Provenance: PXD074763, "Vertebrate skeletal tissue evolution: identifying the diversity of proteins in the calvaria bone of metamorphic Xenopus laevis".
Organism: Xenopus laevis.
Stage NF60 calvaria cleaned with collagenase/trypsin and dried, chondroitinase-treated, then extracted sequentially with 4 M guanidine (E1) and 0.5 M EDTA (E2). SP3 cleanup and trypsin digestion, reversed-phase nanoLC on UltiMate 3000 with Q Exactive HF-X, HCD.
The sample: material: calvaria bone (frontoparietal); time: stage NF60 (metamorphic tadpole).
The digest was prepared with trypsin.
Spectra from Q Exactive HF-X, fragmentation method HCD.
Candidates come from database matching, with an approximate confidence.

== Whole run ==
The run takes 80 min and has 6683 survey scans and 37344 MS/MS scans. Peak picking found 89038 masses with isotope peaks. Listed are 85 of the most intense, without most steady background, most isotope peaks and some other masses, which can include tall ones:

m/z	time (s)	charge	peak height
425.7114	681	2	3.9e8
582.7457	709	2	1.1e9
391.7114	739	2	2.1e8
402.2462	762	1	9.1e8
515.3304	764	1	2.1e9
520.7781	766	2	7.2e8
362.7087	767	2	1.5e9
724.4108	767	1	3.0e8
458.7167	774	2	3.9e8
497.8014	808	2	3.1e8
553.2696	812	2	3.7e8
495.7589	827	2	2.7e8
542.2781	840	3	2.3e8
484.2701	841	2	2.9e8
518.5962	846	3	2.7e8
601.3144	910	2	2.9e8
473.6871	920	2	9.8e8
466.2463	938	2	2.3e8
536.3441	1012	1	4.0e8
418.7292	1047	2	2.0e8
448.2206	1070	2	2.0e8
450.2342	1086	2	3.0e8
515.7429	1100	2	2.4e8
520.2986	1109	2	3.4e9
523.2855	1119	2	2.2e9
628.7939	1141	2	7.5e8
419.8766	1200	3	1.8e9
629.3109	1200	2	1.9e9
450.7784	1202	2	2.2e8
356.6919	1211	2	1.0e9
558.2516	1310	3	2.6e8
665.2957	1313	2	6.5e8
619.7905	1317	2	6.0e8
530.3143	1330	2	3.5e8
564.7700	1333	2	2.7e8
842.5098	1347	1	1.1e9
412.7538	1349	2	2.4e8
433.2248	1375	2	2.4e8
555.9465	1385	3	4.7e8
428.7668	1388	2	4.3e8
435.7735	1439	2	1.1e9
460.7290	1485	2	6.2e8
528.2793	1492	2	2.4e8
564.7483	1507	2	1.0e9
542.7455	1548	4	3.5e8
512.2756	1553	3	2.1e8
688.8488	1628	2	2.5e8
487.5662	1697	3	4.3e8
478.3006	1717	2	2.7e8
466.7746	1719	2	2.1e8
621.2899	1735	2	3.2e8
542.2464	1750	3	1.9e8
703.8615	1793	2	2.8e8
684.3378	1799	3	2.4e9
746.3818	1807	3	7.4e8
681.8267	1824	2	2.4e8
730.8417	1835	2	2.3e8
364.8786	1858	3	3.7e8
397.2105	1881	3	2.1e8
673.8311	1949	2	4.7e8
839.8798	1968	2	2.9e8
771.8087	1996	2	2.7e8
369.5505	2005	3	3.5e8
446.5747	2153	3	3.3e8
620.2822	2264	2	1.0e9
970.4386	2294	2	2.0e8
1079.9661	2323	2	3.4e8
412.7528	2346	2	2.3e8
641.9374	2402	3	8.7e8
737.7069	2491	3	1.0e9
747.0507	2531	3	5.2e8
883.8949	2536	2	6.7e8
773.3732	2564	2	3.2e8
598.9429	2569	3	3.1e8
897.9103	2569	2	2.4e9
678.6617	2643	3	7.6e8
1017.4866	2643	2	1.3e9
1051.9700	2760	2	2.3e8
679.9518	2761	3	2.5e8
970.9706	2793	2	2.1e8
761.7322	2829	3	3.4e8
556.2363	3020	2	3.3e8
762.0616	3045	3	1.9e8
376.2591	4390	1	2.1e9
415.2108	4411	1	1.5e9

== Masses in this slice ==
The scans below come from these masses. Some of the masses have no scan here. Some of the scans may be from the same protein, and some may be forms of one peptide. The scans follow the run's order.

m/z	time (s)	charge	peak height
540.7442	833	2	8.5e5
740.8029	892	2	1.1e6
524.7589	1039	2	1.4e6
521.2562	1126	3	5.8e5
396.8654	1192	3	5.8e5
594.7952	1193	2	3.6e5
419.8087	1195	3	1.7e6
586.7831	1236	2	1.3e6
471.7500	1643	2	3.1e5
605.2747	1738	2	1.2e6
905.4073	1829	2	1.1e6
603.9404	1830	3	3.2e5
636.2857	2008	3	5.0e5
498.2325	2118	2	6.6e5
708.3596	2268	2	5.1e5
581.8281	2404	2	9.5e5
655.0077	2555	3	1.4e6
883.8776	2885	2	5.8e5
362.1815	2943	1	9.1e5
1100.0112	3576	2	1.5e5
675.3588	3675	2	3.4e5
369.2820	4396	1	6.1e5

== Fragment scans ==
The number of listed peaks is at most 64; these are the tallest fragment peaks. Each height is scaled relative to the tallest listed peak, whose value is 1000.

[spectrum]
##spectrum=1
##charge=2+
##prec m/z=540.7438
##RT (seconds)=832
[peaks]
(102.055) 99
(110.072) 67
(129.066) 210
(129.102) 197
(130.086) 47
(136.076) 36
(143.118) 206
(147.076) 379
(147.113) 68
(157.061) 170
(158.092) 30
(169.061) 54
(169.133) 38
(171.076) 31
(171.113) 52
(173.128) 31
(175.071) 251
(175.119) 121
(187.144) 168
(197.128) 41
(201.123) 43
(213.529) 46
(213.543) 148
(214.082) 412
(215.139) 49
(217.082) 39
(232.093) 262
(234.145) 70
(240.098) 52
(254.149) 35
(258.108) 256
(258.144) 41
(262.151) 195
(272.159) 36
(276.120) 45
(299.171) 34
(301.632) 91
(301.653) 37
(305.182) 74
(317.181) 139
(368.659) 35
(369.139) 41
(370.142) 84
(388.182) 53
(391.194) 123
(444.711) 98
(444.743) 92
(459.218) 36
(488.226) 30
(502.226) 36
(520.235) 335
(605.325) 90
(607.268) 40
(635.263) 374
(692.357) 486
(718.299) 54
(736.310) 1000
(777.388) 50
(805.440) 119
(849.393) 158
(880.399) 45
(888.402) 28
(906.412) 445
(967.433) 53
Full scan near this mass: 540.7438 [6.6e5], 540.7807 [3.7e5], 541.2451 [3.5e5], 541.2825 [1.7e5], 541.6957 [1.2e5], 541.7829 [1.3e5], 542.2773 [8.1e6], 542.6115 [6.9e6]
Assignment: SSGLTDEESR 99%
Peaks accounted for:
* 102.055 = imm. E
* 143.118 = internal-GL-28
* 147.076 = a_2
* 157.061 = b_2-18
* 158.092 = y_1-17
* 171.113 = internal-GL
* 175.071 = b_2
* 175.119 = y_1
* 187.144 = internal-LT-28
* 197.128 = internal-LT-18
* 214.082 = b_3-18
* 215.139 = internal-LT
* 217.082 = internal-TD
* 232.093 = b_3
* 254.149 = internal-GLT-18
* 258.144 = internal-SGL
* 262.151 = y_2
* 272.159 = internal-GLT
* 368.659 = y_6^2+
* 391.194 = y_3
* 488.226 = y_9-18^2+
* 502.226 = y_4-18
* 520.235 = y_4
* 635.263 = y_5
* 718.299 = y_6-18
* 736.310 = y_6
* 849.393 = y_7
* 888.402 = y_8-18
* 906.412 = y_8

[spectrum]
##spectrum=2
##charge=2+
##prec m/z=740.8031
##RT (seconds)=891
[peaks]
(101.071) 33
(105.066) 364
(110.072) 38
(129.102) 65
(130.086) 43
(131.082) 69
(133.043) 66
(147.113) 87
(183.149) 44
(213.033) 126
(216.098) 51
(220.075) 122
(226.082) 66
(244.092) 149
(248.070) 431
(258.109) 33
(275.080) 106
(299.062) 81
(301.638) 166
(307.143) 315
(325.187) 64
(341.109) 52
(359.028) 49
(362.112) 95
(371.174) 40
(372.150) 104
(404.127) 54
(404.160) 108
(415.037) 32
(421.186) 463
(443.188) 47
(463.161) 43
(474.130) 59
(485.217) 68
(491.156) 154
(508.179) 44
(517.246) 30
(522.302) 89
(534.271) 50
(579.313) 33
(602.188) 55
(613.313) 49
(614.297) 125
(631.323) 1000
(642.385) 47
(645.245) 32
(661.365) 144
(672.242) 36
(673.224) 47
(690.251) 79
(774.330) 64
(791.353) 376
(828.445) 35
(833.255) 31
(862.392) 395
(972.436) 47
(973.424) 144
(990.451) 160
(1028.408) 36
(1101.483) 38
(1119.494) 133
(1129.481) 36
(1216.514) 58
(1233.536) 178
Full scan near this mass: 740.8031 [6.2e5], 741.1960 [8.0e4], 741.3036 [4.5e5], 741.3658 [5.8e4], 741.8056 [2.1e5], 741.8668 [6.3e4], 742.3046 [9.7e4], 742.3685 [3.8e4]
Assignment: SC[+57.0215]NEQAC[+57.0215]PINC[+57.0215]K 99%
Peaks accounted for:
* 101.071 = imm. Q
* 129.102 = y_1-18
* 130.086 = y_1-17
* 133.043 = imm. C(cam)
* 147.113 = y_1
* 216.098 = internal-NE-28
* 220.075 = a_2
* 226.082 = internal-NE-18
* 244.092 = internal-NE
* 248.070 = b_2
* 258.109 = internal-EQ
* 275.080 = internal-C[+57.0215]N
* 307.143 = y_2
* 325.187 = internal-PIN
* 362.112 = b_3
* 371.174 = internal-C[+57.0215]PI
* 372.150 = internal-NEQ
* 404.160 = y_3-17
* 421.186 = y_3
* 443.188 = internal-NEQA
* 463.161 = a_4
* 474.130 = b_4-17
* 485.217 = internal-C[+57.0215]PIN
* 491.156 = b_4
* 517.246 = y_4-17
* 534.271 = y_4
* 602.188 = b_5-17
* 614.297 = y_5-17
* 631.323 = y_5
* 672.242 = b_6-18
* 673.224 = b_6-17
* 690.251 = b_6
* 774.330 = y_6-17
* 791.353 = y_6
* 833.255 = b_7-17
* 862.392 = y_7
* 973.424 = y_8-17
* 990.451 = y_8
* 1101.483 = y_9-18
* 1119.494 = y_9
* 1216.514 = y_10-17
* 1233.536 = y_10

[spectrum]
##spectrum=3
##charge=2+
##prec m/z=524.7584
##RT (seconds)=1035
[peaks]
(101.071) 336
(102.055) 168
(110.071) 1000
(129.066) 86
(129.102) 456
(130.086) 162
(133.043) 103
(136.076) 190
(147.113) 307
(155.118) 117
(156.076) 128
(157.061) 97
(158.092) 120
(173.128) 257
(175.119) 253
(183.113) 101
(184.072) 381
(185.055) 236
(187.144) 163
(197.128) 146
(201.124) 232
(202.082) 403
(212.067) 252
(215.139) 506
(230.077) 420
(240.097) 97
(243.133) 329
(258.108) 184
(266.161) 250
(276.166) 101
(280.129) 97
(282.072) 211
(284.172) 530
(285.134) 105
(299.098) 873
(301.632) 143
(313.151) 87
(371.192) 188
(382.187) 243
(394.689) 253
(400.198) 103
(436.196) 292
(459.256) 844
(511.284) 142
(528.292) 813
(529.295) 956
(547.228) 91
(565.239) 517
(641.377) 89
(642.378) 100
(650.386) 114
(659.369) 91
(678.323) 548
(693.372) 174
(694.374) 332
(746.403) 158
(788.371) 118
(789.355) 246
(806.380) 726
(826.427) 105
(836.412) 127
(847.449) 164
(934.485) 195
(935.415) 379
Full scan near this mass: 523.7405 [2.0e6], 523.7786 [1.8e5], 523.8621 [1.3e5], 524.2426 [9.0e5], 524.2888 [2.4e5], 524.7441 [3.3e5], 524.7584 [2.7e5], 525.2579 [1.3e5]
Assignment: IEQLEC[+57.0215]TR 99%
Peaks accounted for:
* 101.071 = imm. Q
* 102.055 = imm. E
* 133.043 = imm. C(cam)
* 158.092 = y_1-17
* 175.119 = y_1
* 215.139 = a_2
* 243.133 = b_2
* 276.166 = y_2
* 371.192 = b_3
* 394.689 = y_6-18^2+
* 436.196 = y_3
* 547.228 = y_4-18
* 565.239 = y_4
* 678.323 = y_5
* 788.371 = y_6-18
* 789.355 = y_6-17
* 806.380 = y_6
* 935.415 = y_7

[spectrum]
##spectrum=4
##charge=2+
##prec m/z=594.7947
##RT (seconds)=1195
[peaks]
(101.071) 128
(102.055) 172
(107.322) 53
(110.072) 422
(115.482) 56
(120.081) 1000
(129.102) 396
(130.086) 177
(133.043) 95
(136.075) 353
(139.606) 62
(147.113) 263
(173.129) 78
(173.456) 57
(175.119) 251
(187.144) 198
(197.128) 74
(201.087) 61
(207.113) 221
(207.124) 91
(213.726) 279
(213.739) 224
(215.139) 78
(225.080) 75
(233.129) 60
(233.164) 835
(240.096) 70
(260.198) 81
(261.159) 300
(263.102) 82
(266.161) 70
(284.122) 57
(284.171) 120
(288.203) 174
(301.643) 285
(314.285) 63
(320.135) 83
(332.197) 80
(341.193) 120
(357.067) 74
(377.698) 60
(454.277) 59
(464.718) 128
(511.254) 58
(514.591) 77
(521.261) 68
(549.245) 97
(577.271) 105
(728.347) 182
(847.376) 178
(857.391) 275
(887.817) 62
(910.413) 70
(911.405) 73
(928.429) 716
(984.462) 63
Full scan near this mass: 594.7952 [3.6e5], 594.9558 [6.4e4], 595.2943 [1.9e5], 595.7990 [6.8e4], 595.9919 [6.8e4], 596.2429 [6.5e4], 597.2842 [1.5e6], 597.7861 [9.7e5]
Assignment: FLAENC[+57.0215]LGHK 99%
Peaks accounted for:
* 102.055 = imm. E
* 110.072 = imm. H
* 120.081 = imm. F
* 129.102 = y_1-18
* 130.086 = y_1-17
* 133.043 = imm. C(cam)
* 147.113 = y_1
* 201.087 = internal-AE
* 233.164 = a_2
* 261.159 = b_2
* 266.161 = y_2-18
* 284.171 = y_2
* 332.197 = b_3
* 341.193 = y_3
* 454.277 = y_4
* 464.718 = y_8^2+
* 521.261 = y_9^2+
* 728.347 = y_6
* 857.391 = y_7
* 910.413 = y_8-18
* 911.405 = y_8-17
* 928.429 = y_8

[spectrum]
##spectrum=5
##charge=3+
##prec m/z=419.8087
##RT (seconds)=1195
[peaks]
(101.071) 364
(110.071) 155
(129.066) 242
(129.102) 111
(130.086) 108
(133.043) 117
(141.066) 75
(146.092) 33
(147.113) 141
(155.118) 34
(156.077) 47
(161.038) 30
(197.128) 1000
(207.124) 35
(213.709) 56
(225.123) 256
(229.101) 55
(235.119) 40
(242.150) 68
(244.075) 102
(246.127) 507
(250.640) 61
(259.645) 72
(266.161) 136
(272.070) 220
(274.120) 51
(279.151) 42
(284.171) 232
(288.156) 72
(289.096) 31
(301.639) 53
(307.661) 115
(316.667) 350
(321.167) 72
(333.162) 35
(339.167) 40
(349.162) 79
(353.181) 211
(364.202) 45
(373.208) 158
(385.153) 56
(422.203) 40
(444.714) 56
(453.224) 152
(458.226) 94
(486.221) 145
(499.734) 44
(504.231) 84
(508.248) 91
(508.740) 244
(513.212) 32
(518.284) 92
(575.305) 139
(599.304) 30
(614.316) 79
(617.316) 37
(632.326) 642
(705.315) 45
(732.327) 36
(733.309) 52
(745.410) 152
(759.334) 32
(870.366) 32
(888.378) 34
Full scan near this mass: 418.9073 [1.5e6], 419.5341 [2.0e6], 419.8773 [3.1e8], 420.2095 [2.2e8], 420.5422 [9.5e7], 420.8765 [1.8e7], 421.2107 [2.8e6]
Assignment: no peptide assigned

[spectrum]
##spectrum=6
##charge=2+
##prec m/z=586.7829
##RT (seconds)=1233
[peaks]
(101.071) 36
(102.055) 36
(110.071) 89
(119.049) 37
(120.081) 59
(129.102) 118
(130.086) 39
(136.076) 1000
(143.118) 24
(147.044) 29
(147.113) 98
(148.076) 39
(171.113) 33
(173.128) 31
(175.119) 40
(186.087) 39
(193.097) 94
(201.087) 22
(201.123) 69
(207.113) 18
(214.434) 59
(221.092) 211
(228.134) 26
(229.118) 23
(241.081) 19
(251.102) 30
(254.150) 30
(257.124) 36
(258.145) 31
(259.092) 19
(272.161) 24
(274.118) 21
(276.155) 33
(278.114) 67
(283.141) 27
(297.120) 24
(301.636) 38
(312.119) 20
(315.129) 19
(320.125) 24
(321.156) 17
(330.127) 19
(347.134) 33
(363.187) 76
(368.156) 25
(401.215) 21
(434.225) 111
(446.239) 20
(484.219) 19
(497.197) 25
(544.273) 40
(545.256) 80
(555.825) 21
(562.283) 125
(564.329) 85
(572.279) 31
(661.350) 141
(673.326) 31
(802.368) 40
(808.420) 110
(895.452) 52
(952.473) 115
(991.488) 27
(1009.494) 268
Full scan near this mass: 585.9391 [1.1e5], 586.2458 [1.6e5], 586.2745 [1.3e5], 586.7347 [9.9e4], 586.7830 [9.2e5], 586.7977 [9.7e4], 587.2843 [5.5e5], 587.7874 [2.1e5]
Assignment: YGGSFVQASEK 99%
Peaks accounted for:
* 101.071 = imm. Q
* 102.055 = imm. E
* 120.081 = imm. F
* 129.102 = y_1-18
* 130.086 = y_1-17
* 136.076 = imm. Y
* 147.113 = y_1
* 193.097 = a_2
* 221.092 = b_2
* 228.134 = internal-VQ
* 258.145 = y_2-18
* 276.155 = y_2
* 278.114 = b_3
* 347.134 = b_4-18
* 363.187 = y_3
* 434.225 = y_4
* 446.239 = internal-FVQA
* 544.273 = y_5-18
* 545.256 = y_5-17
* 562.283 = y_5
* 661.350 = y_6
* 808.420 = y_7
* 895.452 = y_8
* 952.473 = y_9
* 991.488 = y_10-18
* 1009.494 = y_10

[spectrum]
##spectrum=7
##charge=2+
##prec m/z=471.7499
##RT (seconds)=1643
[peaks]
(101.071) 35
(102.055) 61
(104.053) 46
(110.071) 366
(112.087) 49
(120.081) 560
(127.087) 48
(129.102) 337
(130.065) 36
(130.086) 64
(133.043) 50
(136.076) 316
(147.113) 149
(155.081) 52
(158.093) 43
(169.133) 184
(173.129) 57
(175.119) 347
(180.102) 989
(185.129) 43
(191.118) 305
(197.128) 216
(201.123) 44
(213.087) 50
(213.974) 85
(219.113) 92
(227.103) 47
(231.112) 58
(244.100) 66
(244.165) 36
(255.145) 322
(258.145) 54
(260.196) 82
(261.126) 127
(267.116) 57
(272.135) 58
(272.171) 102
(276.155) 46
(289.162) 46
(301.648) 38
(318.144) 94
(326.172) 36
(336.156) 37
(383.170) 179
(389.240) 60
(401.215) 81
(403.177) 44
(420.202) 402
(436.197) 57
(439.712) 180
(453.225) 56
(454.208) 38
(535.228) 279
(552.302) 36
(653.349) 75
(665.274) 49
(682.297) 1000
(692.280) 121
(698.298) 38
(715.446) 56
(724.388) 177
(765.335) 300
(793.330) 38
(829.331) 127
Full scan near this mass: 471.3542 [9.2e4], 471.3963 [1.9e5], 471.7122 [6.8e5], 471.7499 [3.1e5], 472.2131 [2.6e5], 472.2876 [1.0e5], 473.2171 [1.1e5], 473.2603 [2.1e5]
Assignment: AFATYLEK 99%
Peaks accounted for:
* 102.055 = imm. E
* 120.081 = imm. F
* 129.102 = y_1-18
* 130.086 = y_1-17
* 136.076 = imm. Y
* 147.113 = y_1
* 191.118 = a_2
* 219.113 = b_2
* 258.145 = y_2-18
* 276.155 = y_2
* 318.144 = internal-ATY-18
* 336.156 = internal-ATY
* 389.240 = y_3
* 552.302 = y_4
* 653.349 = y_5
* 724.388 = y_6

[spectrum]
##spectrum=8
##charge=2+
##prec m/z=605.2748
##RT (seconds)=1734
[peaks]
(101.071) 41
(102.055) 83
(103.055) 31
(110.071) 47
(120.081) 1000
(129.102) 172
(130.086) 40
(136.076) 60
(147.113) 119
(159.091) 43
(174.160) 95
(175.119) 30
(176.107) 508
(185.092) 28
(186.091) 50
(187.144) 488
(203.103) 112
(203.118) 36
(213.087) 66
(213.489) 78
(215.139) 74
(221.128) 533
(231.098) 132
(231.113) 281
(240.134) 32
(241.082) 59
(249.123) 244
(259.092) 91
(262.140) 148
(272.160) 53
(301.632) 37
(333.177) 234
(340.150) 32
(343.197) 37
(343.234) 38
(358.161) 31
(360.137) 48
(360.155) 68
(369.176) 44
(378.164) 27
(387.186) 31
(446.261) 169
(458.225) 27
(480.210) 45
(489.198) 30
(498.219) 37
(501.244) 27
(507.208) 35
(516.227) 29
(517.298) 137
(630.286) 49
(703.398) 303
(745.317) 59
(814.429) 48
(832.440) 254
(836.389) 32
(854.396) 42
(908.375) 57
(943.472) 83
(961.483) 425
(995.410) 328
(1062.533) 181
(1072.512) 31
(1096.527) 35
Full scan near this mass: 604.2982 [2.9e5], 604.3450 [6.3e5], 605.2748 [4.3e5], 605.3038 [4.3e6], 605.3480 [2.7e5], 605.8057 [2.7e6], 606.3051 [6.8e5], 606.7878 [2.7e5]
Assignment: TISYDEYYR 99%
Peaks accounted for:
* 102.055 = imm. E
* 136.076 = imm. Y
* 175.119 = y_1
* 187.144 = a_2
* 215.139 = b_2
* 489.198 = y_7-18^2+
* 501.244 = y_3
* 630.286 = y_4
* 745.317 = y_5
* 908.375 = y_6
* 995.410 = y_7
Probably mixed in: FTEEVSALADK (2+), giving y_1 147.113, b_2 249.123, y_2 262.140, y_3 333.177, b_3 378.164, y_4 446.261, b_4 507.208, y_5 517.298, y_7 703.398, y_8 832.440, y_9 961.483, y_10 1062.533

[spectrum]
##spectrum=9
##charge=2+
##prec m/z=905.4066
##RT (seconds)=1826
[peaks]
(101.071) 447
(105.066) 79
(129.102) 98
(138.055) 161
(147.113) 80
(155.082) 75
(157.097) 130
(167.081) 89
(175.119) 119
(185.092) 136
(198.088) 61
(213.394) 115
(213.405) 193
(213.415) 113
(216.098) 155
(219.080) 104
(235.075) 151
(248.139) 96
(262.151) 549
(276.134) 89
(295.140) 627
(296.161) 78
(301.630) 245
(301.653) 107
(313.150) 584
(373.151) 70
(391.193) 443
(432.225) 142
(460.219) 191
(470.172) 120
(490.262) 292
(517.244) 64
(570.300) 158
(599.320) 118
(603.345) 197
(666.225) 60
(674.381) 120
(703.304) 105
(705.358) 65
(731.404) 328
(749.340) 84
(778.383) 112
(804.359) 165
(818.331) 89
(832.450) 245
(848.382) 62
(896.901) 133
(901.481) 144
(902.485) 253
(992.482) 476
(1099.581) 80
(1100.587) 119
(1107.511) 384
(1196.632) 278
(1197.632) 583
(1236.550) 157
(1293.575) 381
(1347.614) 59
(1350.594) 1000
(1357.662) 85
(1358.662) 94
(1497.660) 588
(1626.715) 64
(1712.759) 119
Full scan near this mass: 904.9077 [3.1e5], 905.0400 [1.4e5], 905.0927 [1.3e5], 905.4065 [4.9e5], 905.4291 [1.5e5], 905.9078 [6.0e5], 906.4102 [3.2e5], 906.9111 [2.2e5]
Assignment: PSQFGGEDC[+57.0215]TGALVESR 99%
Peaks accounted for:
* 101.071 = imm. Q
* 157.097 = a_2
* 167.081 = b_2-18
* 175.119 = y_1
* 185.092 = b_2
* 198.088 = internal-SQ-18
* 216.098 = internal-SQ
* 248.139 = internal-QF-28
* 262.151 = y_2
* 276.134 = internal-QF
* 295.140 = b_3-18
* 313.150 = b_3
* 391.193 = y_3
* 432.225 = a_4
* 460.219 = b_4
* 490.262 = y_4
* 517.244 = b_5
* 603.345 = y_5
* 674.381 = y_6
* 703.304 = b_7
* 731.404 = y_7
* 749.340 = y_14^2+
* 804.359 = y_15-18^2+
* 818.331 = b_8
* 832.450 = y_8
* 896.901 = precursor-17^2+
* 992.482 = y_9
* 1107.511 = y_10
* 1236.550 = y_11
* 1293.575 = y_12
* 1350.594 = y_13
* 1497.660 = y_14
* 1712.759 = y_16

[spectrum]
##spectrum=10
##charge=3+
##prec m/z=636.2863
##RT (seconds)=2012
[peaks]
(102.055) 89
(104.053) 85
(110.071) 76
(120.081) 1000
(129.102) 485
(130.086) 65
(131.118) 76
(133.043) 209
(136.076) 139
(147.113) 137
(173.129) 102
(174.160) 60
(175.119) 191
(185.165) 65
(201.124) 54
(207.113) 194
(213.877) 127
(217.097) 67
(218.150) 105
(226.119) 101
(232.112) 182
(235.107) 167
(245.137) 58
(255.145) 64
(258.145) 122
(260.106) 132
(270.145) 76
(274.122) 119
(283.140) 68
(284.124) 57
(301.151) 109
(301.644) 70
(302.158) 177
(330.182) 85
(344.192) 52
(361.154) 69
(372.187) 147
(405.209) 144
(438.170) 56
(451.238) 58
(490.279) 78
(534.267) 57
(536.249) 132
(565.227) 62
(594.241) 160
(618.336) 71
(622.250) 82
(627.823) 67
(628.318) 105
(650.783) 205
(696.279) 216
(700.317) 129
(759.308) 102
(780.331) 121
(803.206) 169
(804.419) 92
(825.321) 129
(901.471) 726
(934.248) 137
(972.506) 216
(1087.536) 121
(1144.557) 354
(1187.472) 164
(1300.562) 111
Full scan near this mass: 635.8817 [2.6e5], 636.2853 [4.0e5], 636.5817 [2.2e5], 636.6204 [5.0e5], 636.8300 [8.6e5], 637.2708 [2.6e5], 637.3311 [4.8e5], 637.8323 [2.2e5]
Assignment: FSLC[+57.0215]VLGDQQHC[+57.0215]DEAK 99%
Peaks accounted for:
* 102.055 = imm. E
* 110.071 = imm. H
* 120.081 = imm. F
* 129.102 = y_1-18
* 130.086 = y_1-17
* 133.043 = imm. C(cam)
* 147.113 = y_1
* 201.124 = y_2-17
* 207.113 = a_2
* 217.097 = b_2-18
* 218.150 = y_2
* 235.107 = b_2
* 330.182 = b_3-18
* 361.154 = internal-SLC[+57.0215]
* 594.241 = y_10^2+
* 622.250 = y_5
* 650.783 = y_11^2+
* 700.317 = y_12^2+
* 759.308 = y_6
* 780.331 = y_13^2+
* 1187.472 = y_10
* 1300.562 = y_11
Probably mixed in: KGDAPWQAMLR (2+), giving y_1 175.119, b_3 301.151, b_4 372.187, y_4 490.279, y_5 618.336, y_6 804.419, y_7 901.471, y_8 972.506, y_9 1087.536, y_10 1144.557

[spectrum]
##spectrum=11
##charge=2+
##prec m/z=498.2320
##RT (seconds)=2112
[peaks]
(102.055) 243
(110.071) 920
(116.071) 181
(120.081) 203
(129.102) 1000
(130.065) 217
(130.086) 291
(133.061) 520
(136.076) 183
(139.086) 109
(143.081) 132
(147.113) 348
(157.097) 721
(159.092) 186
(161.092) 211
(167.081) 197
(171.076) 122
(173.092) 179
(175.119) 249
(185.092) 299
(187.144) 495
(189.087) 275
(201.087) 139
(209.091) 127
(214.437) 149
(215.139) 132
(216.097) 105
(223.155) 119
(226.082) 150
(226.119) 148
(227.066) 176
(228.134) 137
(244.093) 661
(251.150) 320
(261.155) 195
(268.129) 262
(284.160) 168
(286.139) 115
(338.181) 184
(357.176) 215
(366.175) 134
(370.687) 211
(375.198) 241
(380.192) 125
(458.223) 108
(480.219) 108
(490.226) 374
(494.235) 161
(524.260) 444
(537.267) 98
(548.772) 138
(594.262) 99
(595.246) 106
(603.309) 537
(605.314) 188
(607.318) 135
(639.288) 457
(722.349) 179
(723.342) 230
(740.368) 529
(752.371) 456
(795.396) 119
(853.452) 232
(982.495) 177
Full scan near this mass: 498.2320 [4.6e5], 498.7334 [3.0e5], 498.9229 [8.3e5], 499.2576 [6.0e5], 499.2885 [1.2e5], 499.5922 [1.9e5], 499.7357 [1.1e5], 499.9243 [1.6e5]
Assignment: DQLDWYR 90%
Peaks accounted for:
* 136.076 = imm. Y
* 159.092 = imm. W
* 175.119 = y_1
* 216.097 = a_2
* 226.082 = b_2-18
* 227.066 = b_2-17
* 244.093 = b_2
* 338.181 = y_2
* 357.176 = b_3
* 524.260 = y_3
* 639.288 = y_4
* 752.371 = y_5

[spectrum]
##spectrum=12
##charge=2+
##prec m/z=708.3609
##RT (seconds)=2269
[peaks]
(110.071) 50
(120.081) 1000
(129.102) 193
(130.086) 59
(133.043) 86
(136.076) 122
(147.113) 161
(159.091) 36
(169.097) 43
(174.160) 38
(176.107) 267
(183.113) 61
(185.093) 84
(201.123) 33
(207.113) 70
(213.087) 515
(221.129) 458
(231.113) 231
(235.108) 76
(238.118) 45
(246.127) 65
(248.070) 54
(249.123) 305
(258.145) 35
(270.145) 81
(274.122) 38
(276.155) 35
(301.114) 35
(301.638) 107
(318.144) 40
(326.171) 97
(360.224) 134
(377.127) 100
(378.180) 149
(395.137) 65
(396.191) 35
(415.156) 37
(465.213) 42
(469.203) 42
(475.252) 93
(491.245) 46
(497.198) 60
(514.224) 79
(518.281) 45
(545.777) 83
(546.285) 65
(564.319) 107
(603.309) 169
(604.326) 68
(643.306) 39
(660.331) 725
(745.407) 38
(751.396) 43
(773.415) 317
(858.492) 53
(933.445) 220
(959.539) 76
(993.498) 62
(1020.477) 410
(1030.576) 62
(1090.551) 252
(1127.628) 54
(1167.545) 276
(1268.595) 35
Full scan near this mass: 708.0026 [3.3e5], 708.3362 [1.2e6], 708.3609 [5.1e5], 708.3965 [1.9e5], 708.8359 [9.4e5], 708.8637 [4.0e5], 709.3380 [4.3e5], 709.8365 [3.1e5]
Assignment: PDLPGNAFLTNEK 99%
Peaks accounted for:
* 120.081 = imm. F
* 129.102 = y_1-18
* 130.086 = y_1-17
* 147.113 = y_1
* 185.093 = a_2
* 213.087 = b_2
* 258.145 = y_2-18
* 276.155 = y_2
* 326.171 = b_3
* 491.245 = y_4
* 545.777 = y_10^2+
* 604.326 = y_5
* 751.396 = y_6
* 993.498 = y_9
* 1090.551 = y_10

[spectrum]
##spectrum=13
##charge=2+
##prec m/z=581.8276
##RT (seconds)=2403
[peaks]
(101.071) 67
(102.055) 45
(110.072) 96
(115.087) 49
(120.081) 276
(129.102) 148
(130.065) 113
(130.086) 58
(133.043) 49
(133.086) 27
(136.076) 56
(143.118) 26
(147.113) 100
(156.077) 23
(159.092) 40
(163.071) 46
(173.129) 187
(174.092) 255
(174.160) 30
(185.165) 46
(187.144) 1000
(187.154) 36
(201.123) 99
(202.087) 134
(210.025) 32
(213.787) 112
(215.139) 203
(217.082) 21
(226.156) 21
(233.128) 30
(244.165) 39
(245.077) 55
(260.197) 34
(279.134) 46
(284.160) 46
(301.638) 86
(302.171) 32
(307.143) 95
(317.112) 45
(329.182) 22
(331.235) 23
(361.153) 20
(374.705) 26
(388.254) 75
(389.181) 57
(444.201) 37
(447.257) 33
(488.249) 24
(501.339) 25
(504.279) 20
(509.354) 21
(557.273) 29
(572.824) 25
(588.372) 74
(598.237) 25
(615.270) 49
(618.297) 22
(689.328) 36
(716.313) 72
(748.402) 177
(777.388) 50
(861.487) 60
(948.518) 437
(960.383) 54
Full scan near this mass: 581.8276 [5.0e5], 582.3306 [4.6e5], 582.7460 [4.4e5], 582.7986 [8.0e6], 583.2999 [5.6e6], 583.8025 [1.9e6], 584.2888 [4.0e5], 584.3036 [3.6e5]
Assignment: TISLC[+57.0215]SLGAIK 99%
Peaks accounted for:
* 129.102 = y_1-18
* 130.086 = y_1-17
* 133.043 = imm. C(cam)
* 147.113 = y_1
* 173.129 = internal-IS-28
* 187.144 = a_2
* 201.123 = internal-IS
* 215.139 = b_2
* 260.197 = y_2
* 284.160 = b_3-18
* 302.171 = b_3
* 329.182 = internal-SLGA
* 331.235 = y_3
* 361.153 = internal-SLC[+57.0215]
* 374.705 = y_7^2+
* 388.254 = y_4
* 501.339 = y_5
* 557.273 = b_5-18
* 572.824 = precursor-18^2+
* 588.372 = y_6
* 748.402 = y_7
* 861.487 = y_8
* 948.518 = y_9

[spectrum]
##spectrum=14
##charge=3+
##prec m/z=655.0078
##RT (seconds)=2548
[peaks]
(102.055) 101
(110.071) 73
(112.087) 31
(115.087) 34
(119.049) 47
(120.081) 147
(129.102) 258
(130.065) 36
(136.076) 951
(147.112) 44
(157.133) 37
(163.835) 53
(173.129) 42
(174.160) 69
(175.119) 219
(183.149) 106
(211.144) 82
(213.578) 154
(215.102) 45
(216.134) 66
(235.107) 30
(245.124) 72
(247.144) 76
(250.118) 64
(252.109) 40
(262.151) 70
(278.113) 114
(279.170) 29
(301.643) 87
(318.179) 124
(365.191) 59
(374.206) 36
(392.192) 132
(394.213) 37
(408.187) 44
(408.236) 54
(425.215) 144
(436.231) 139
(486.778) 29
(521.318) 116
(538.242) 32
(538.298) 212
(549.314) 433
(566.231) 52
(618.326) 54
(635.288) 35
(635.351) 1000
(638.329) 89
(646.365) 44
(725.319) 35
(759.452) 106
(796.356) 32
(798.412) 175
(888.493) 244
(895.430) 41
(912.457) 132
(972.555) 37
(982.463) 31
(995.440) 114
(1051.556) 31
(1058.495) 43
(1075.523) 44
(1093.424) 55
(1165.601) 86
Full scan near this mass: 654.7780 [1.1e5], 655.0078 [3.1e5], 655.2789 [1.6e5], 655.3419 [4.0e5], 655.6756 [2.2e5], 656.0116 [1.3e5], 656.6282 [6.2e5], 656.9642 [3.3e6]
Assignment: ALNHLPLEYNYPLYSR 99%
Peaks accounted for:
* 102.055 = imm. E
* 110.071 = imm. H
* 112.087 = imm. R-17
* 136.076 = imm. Y
* 157.133 = a_2
* 175.119 = y_1
* 183.149 = internal-LP-28
* 211.144 = internal-LP
* 245.124 = y_2-17
* 250.118 = internal-YN-28
* 252.109 = internal-NH
* 262.151 = y_2
* 278.113 = internal-YN
* 318.179 = y_5^2+
* 365.191 = internal-LNH
* 374.206 = internal-YPL
* 408.187 = y_3-17
* 408.236 = a_4
* 425.215 = y_3
* 436.231 = b_4
* 521.318 = a_5
* 538.298 = y_4
* 549.314 = b_5
* 618.326 = y_5-17
* 635.351 = y_5
* 646.365 = b_6
* 759.452 = b_7
* 798.412 = y_6
* 888.493 = b_8
* 895.430 = y_7-17
* 912.457 = y_7
* 1051.556 = b_9
* 1058.495 = y_8-17
* 1075.523 = y_8
* 1165.601 = b_10

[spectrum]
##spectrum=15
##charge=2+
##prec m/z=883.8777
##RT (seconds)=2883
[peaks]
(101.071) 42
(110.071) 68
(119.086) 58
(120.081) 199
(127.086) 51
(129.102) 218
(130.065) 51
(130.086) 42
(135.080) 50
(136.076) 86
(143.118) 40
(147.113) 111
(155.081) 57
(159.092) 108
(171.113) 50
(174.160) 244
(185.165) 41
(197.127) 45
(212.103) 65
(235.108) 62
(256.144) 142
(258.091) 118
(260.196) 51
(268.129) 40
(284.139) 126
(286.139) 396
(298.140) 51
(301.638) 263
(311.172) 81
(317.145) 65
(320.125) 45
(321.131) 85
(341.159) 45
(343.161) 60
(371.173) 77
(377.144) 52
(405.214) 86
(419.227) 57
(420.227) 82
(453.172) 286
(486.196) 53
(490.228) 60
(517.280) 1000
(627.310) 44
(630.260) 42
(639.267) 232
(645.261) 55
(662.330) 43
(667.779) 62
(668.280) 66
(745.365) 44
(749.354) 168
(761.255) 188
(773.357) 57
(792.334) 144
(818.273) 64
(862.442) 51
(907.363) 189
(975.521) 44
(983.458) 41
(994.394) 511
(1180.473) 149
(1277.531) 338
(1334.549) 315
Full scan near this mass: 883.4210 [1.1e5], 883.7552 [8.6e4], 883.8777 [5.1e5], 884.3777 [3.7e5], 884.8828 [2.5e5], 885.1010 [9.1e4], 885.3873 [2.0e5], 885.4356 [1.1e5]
Assignment: LGDFGPWSDC[+57.0215]DPC[+57.0215]LK 99%
Peaks accounted for:
* 120.081 = imm. F
* 127.086 = internal-GP-28
* 129.102 = y_1-18
* 130.086 = y_1-17
* 143.118 = a_2
* 147.113 = y_1
* 155.081 = internal-GP
* 159.092 = imm. W
* 171.113 = b_2
* 256.144 = internal-PW-28
* 258.091 = internal-PC[+57.0215]
* 260.196 = y_2
* 268.129 = b_3-18
* 284.139 = internal-PW
* 286.139 = b_3
* 320.125 = internal-GDF
* 341.159 = internal-GPW
* 371.173 = internal-PWS
* 377.144 = internal-GDFG
* 420.227 = y_3
* 486.196 = internal-PWSD
* 490.228 = b_5
* 517.280 = y_4
* 630.260 = y_10-18^2+
* 639.267 = y_10^2+
* 667.779 = y_11^2+
* 668.280 = y_11^2+ 13C
* 745.365 = a_7
* 761.255 = internal-PWSDC[+57.0215]D
* 773.357 = b_7
* 792.334 = y_6
* 907.363 = y_7
* 994.394 = y_8
* 1180.473 = y_9
* 1277.531 = y_10
* 1334.549 = y_11

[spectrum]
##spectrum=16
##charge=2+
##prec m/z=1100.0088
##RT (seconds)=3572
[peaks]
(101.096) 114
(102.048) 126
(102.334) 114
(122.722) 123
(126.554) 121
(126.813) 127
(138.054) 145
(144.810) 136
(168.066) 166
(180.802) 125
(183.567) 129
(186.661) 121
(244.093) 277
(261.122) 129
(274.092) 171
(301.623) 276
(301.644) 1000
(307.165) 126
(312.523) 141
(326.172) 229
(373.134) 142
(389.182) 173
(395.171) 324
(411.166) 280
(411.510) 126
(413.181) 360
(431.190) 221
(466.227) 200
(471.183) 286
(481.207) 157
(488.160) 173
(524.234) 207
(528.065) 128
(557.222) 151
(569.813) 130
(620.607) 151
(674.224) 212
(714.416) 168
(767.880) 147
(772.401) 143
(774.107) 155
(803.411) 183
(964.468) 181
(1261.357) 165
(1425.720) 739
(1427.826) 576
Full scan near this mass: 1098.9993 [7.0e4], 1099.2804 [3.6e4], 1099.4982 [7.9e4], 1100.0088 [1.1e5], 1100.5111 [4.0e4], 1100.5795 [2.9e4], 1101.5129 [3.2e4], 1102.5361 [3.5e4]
Assignment: NEEDDAVPTLYNSLIDFDK via the M+1 peak 75%
Peaks accounted for:
* 244.093 = b_2
* 373.134 = b_3
* 488.160 = b_4
* 524.234 = y_4
* 674.224 = b_6
* 1425.720 = y_12

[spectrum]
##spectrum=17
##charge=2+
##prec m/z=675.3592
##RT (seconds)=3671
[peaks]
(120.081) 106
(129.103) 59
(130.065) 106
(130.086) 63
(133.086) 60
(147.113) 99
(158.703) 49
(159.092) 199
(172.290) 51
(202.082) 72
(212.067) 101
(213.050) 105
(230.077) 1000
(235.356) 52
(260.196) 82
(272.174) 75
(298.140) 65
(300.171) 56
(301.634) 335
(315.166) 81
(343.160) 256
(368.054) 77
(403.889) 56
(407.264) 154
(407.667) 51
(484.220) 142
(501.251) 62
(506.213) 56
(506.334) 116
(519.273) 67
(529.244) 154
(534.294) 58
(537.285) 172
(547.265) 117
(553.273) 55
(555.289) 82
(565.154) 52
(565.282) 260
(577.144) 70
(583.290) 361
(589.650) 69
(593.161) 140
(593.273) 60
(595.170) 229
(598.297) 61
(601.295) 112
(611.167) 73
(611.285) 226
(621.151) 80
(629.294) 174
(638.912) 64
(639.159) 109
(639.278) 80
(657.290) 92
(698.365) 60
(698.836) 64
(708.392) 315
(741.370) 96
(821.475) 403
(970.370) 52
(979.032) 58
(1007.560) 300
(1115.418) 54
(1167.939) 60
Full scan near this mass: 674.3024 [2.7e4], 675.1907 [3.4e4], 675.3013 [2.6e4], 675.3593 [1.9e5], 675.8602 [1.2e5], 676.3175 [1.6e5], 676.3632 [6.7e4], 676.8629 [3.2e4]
Assignment: DNLWLSDVFLK 99%
Peaks accounted for:
* 120.081 = imm. F
* 129.103 = y_1-18
* 130.086 = y_1-17
* 147.113 = y_1
* 159.092 = imm. W
* 202.082 = a_2
* 212.067 = b_2-18
* 213.050 = b_2-17
* 230.077 = b_2
* 260.196 = y_2
* 272.174 = internal-LW-28
* 300.171 = internal-LW
* 315.166 = a_3
* 343.160 = b_3
* 407.264 = y_3
* 506.334 = y_4
* 529.244 = b_4
* 708.392 = y_6
* 821.475 = y_7
* 1007.560 = y_8

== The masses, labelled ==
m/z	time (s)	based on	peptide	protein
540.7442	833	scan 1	SSGLTDEESR	c6.2.L
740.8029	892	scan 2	SC[+57.0215]NEQAC[+57.0215]PINC[+57.0215]K	c6.2.L
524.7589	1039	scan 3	IEQLEC[+57.0215]TR	c6.2.L
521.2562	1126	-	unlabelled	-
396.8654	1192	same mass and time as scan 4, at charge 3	FLAENC[+57.0215]LGHK	c6.2.L
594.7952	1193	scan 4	FLAENC[+57.0215]LGHK	c6.2.L
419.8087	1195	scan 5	unlabelled	-
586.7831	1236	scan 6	YGGSFVQASEK	c6.2.L
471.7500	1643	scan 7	AFATYLEK	a variant or close relative of c6.2.L
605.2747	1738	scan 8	TISYDEYYR	c6.2.L
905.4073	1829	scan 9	PSQFGGEDC[+57.0215]TGALVESR	c6.2.L
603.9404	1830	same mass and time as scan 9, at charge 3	PSQFGGEDC[+57.0215]TGALVESR	c6.2.L
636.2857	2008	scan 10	FSLC[+57.0215]VLGDQQHC[+57.0215]DEAK	rpl10a
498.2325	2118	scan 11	DQLDWYR	c6.2.L
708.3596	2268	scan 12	PDLPGNAFLTNEK	c6.2.L
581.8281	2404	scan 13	TISLC[+57.0215]SLGAIK	c6.2.L
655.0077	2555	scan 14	ALNHLPLEYNYPLYSR	c6.2.L
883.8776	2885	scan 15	LGDFGPWSDC[+57.0215]DPC[+57.0215]LK	c6.2.L
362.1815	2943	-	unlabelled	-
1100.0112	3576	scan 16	NEEDDAVPTLYNSLIDFDK via the M+1 peak (uncertain)	c6.2.L, if the peptide is right
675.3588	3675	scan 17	DNLWLSDVFLK	c6.2.L
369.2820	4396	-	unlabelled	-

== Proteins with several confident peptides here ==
- Scans 1, 2, 3, 4, 6, 7, 8, 9, 11, 12, 13, 14, 15 and 17: 14 peptides of Complement C6, gene 2 L homeolog precursor (c6.2.L, Q7ZYQ5) or of its close relatives. Scan 16 may belong here too.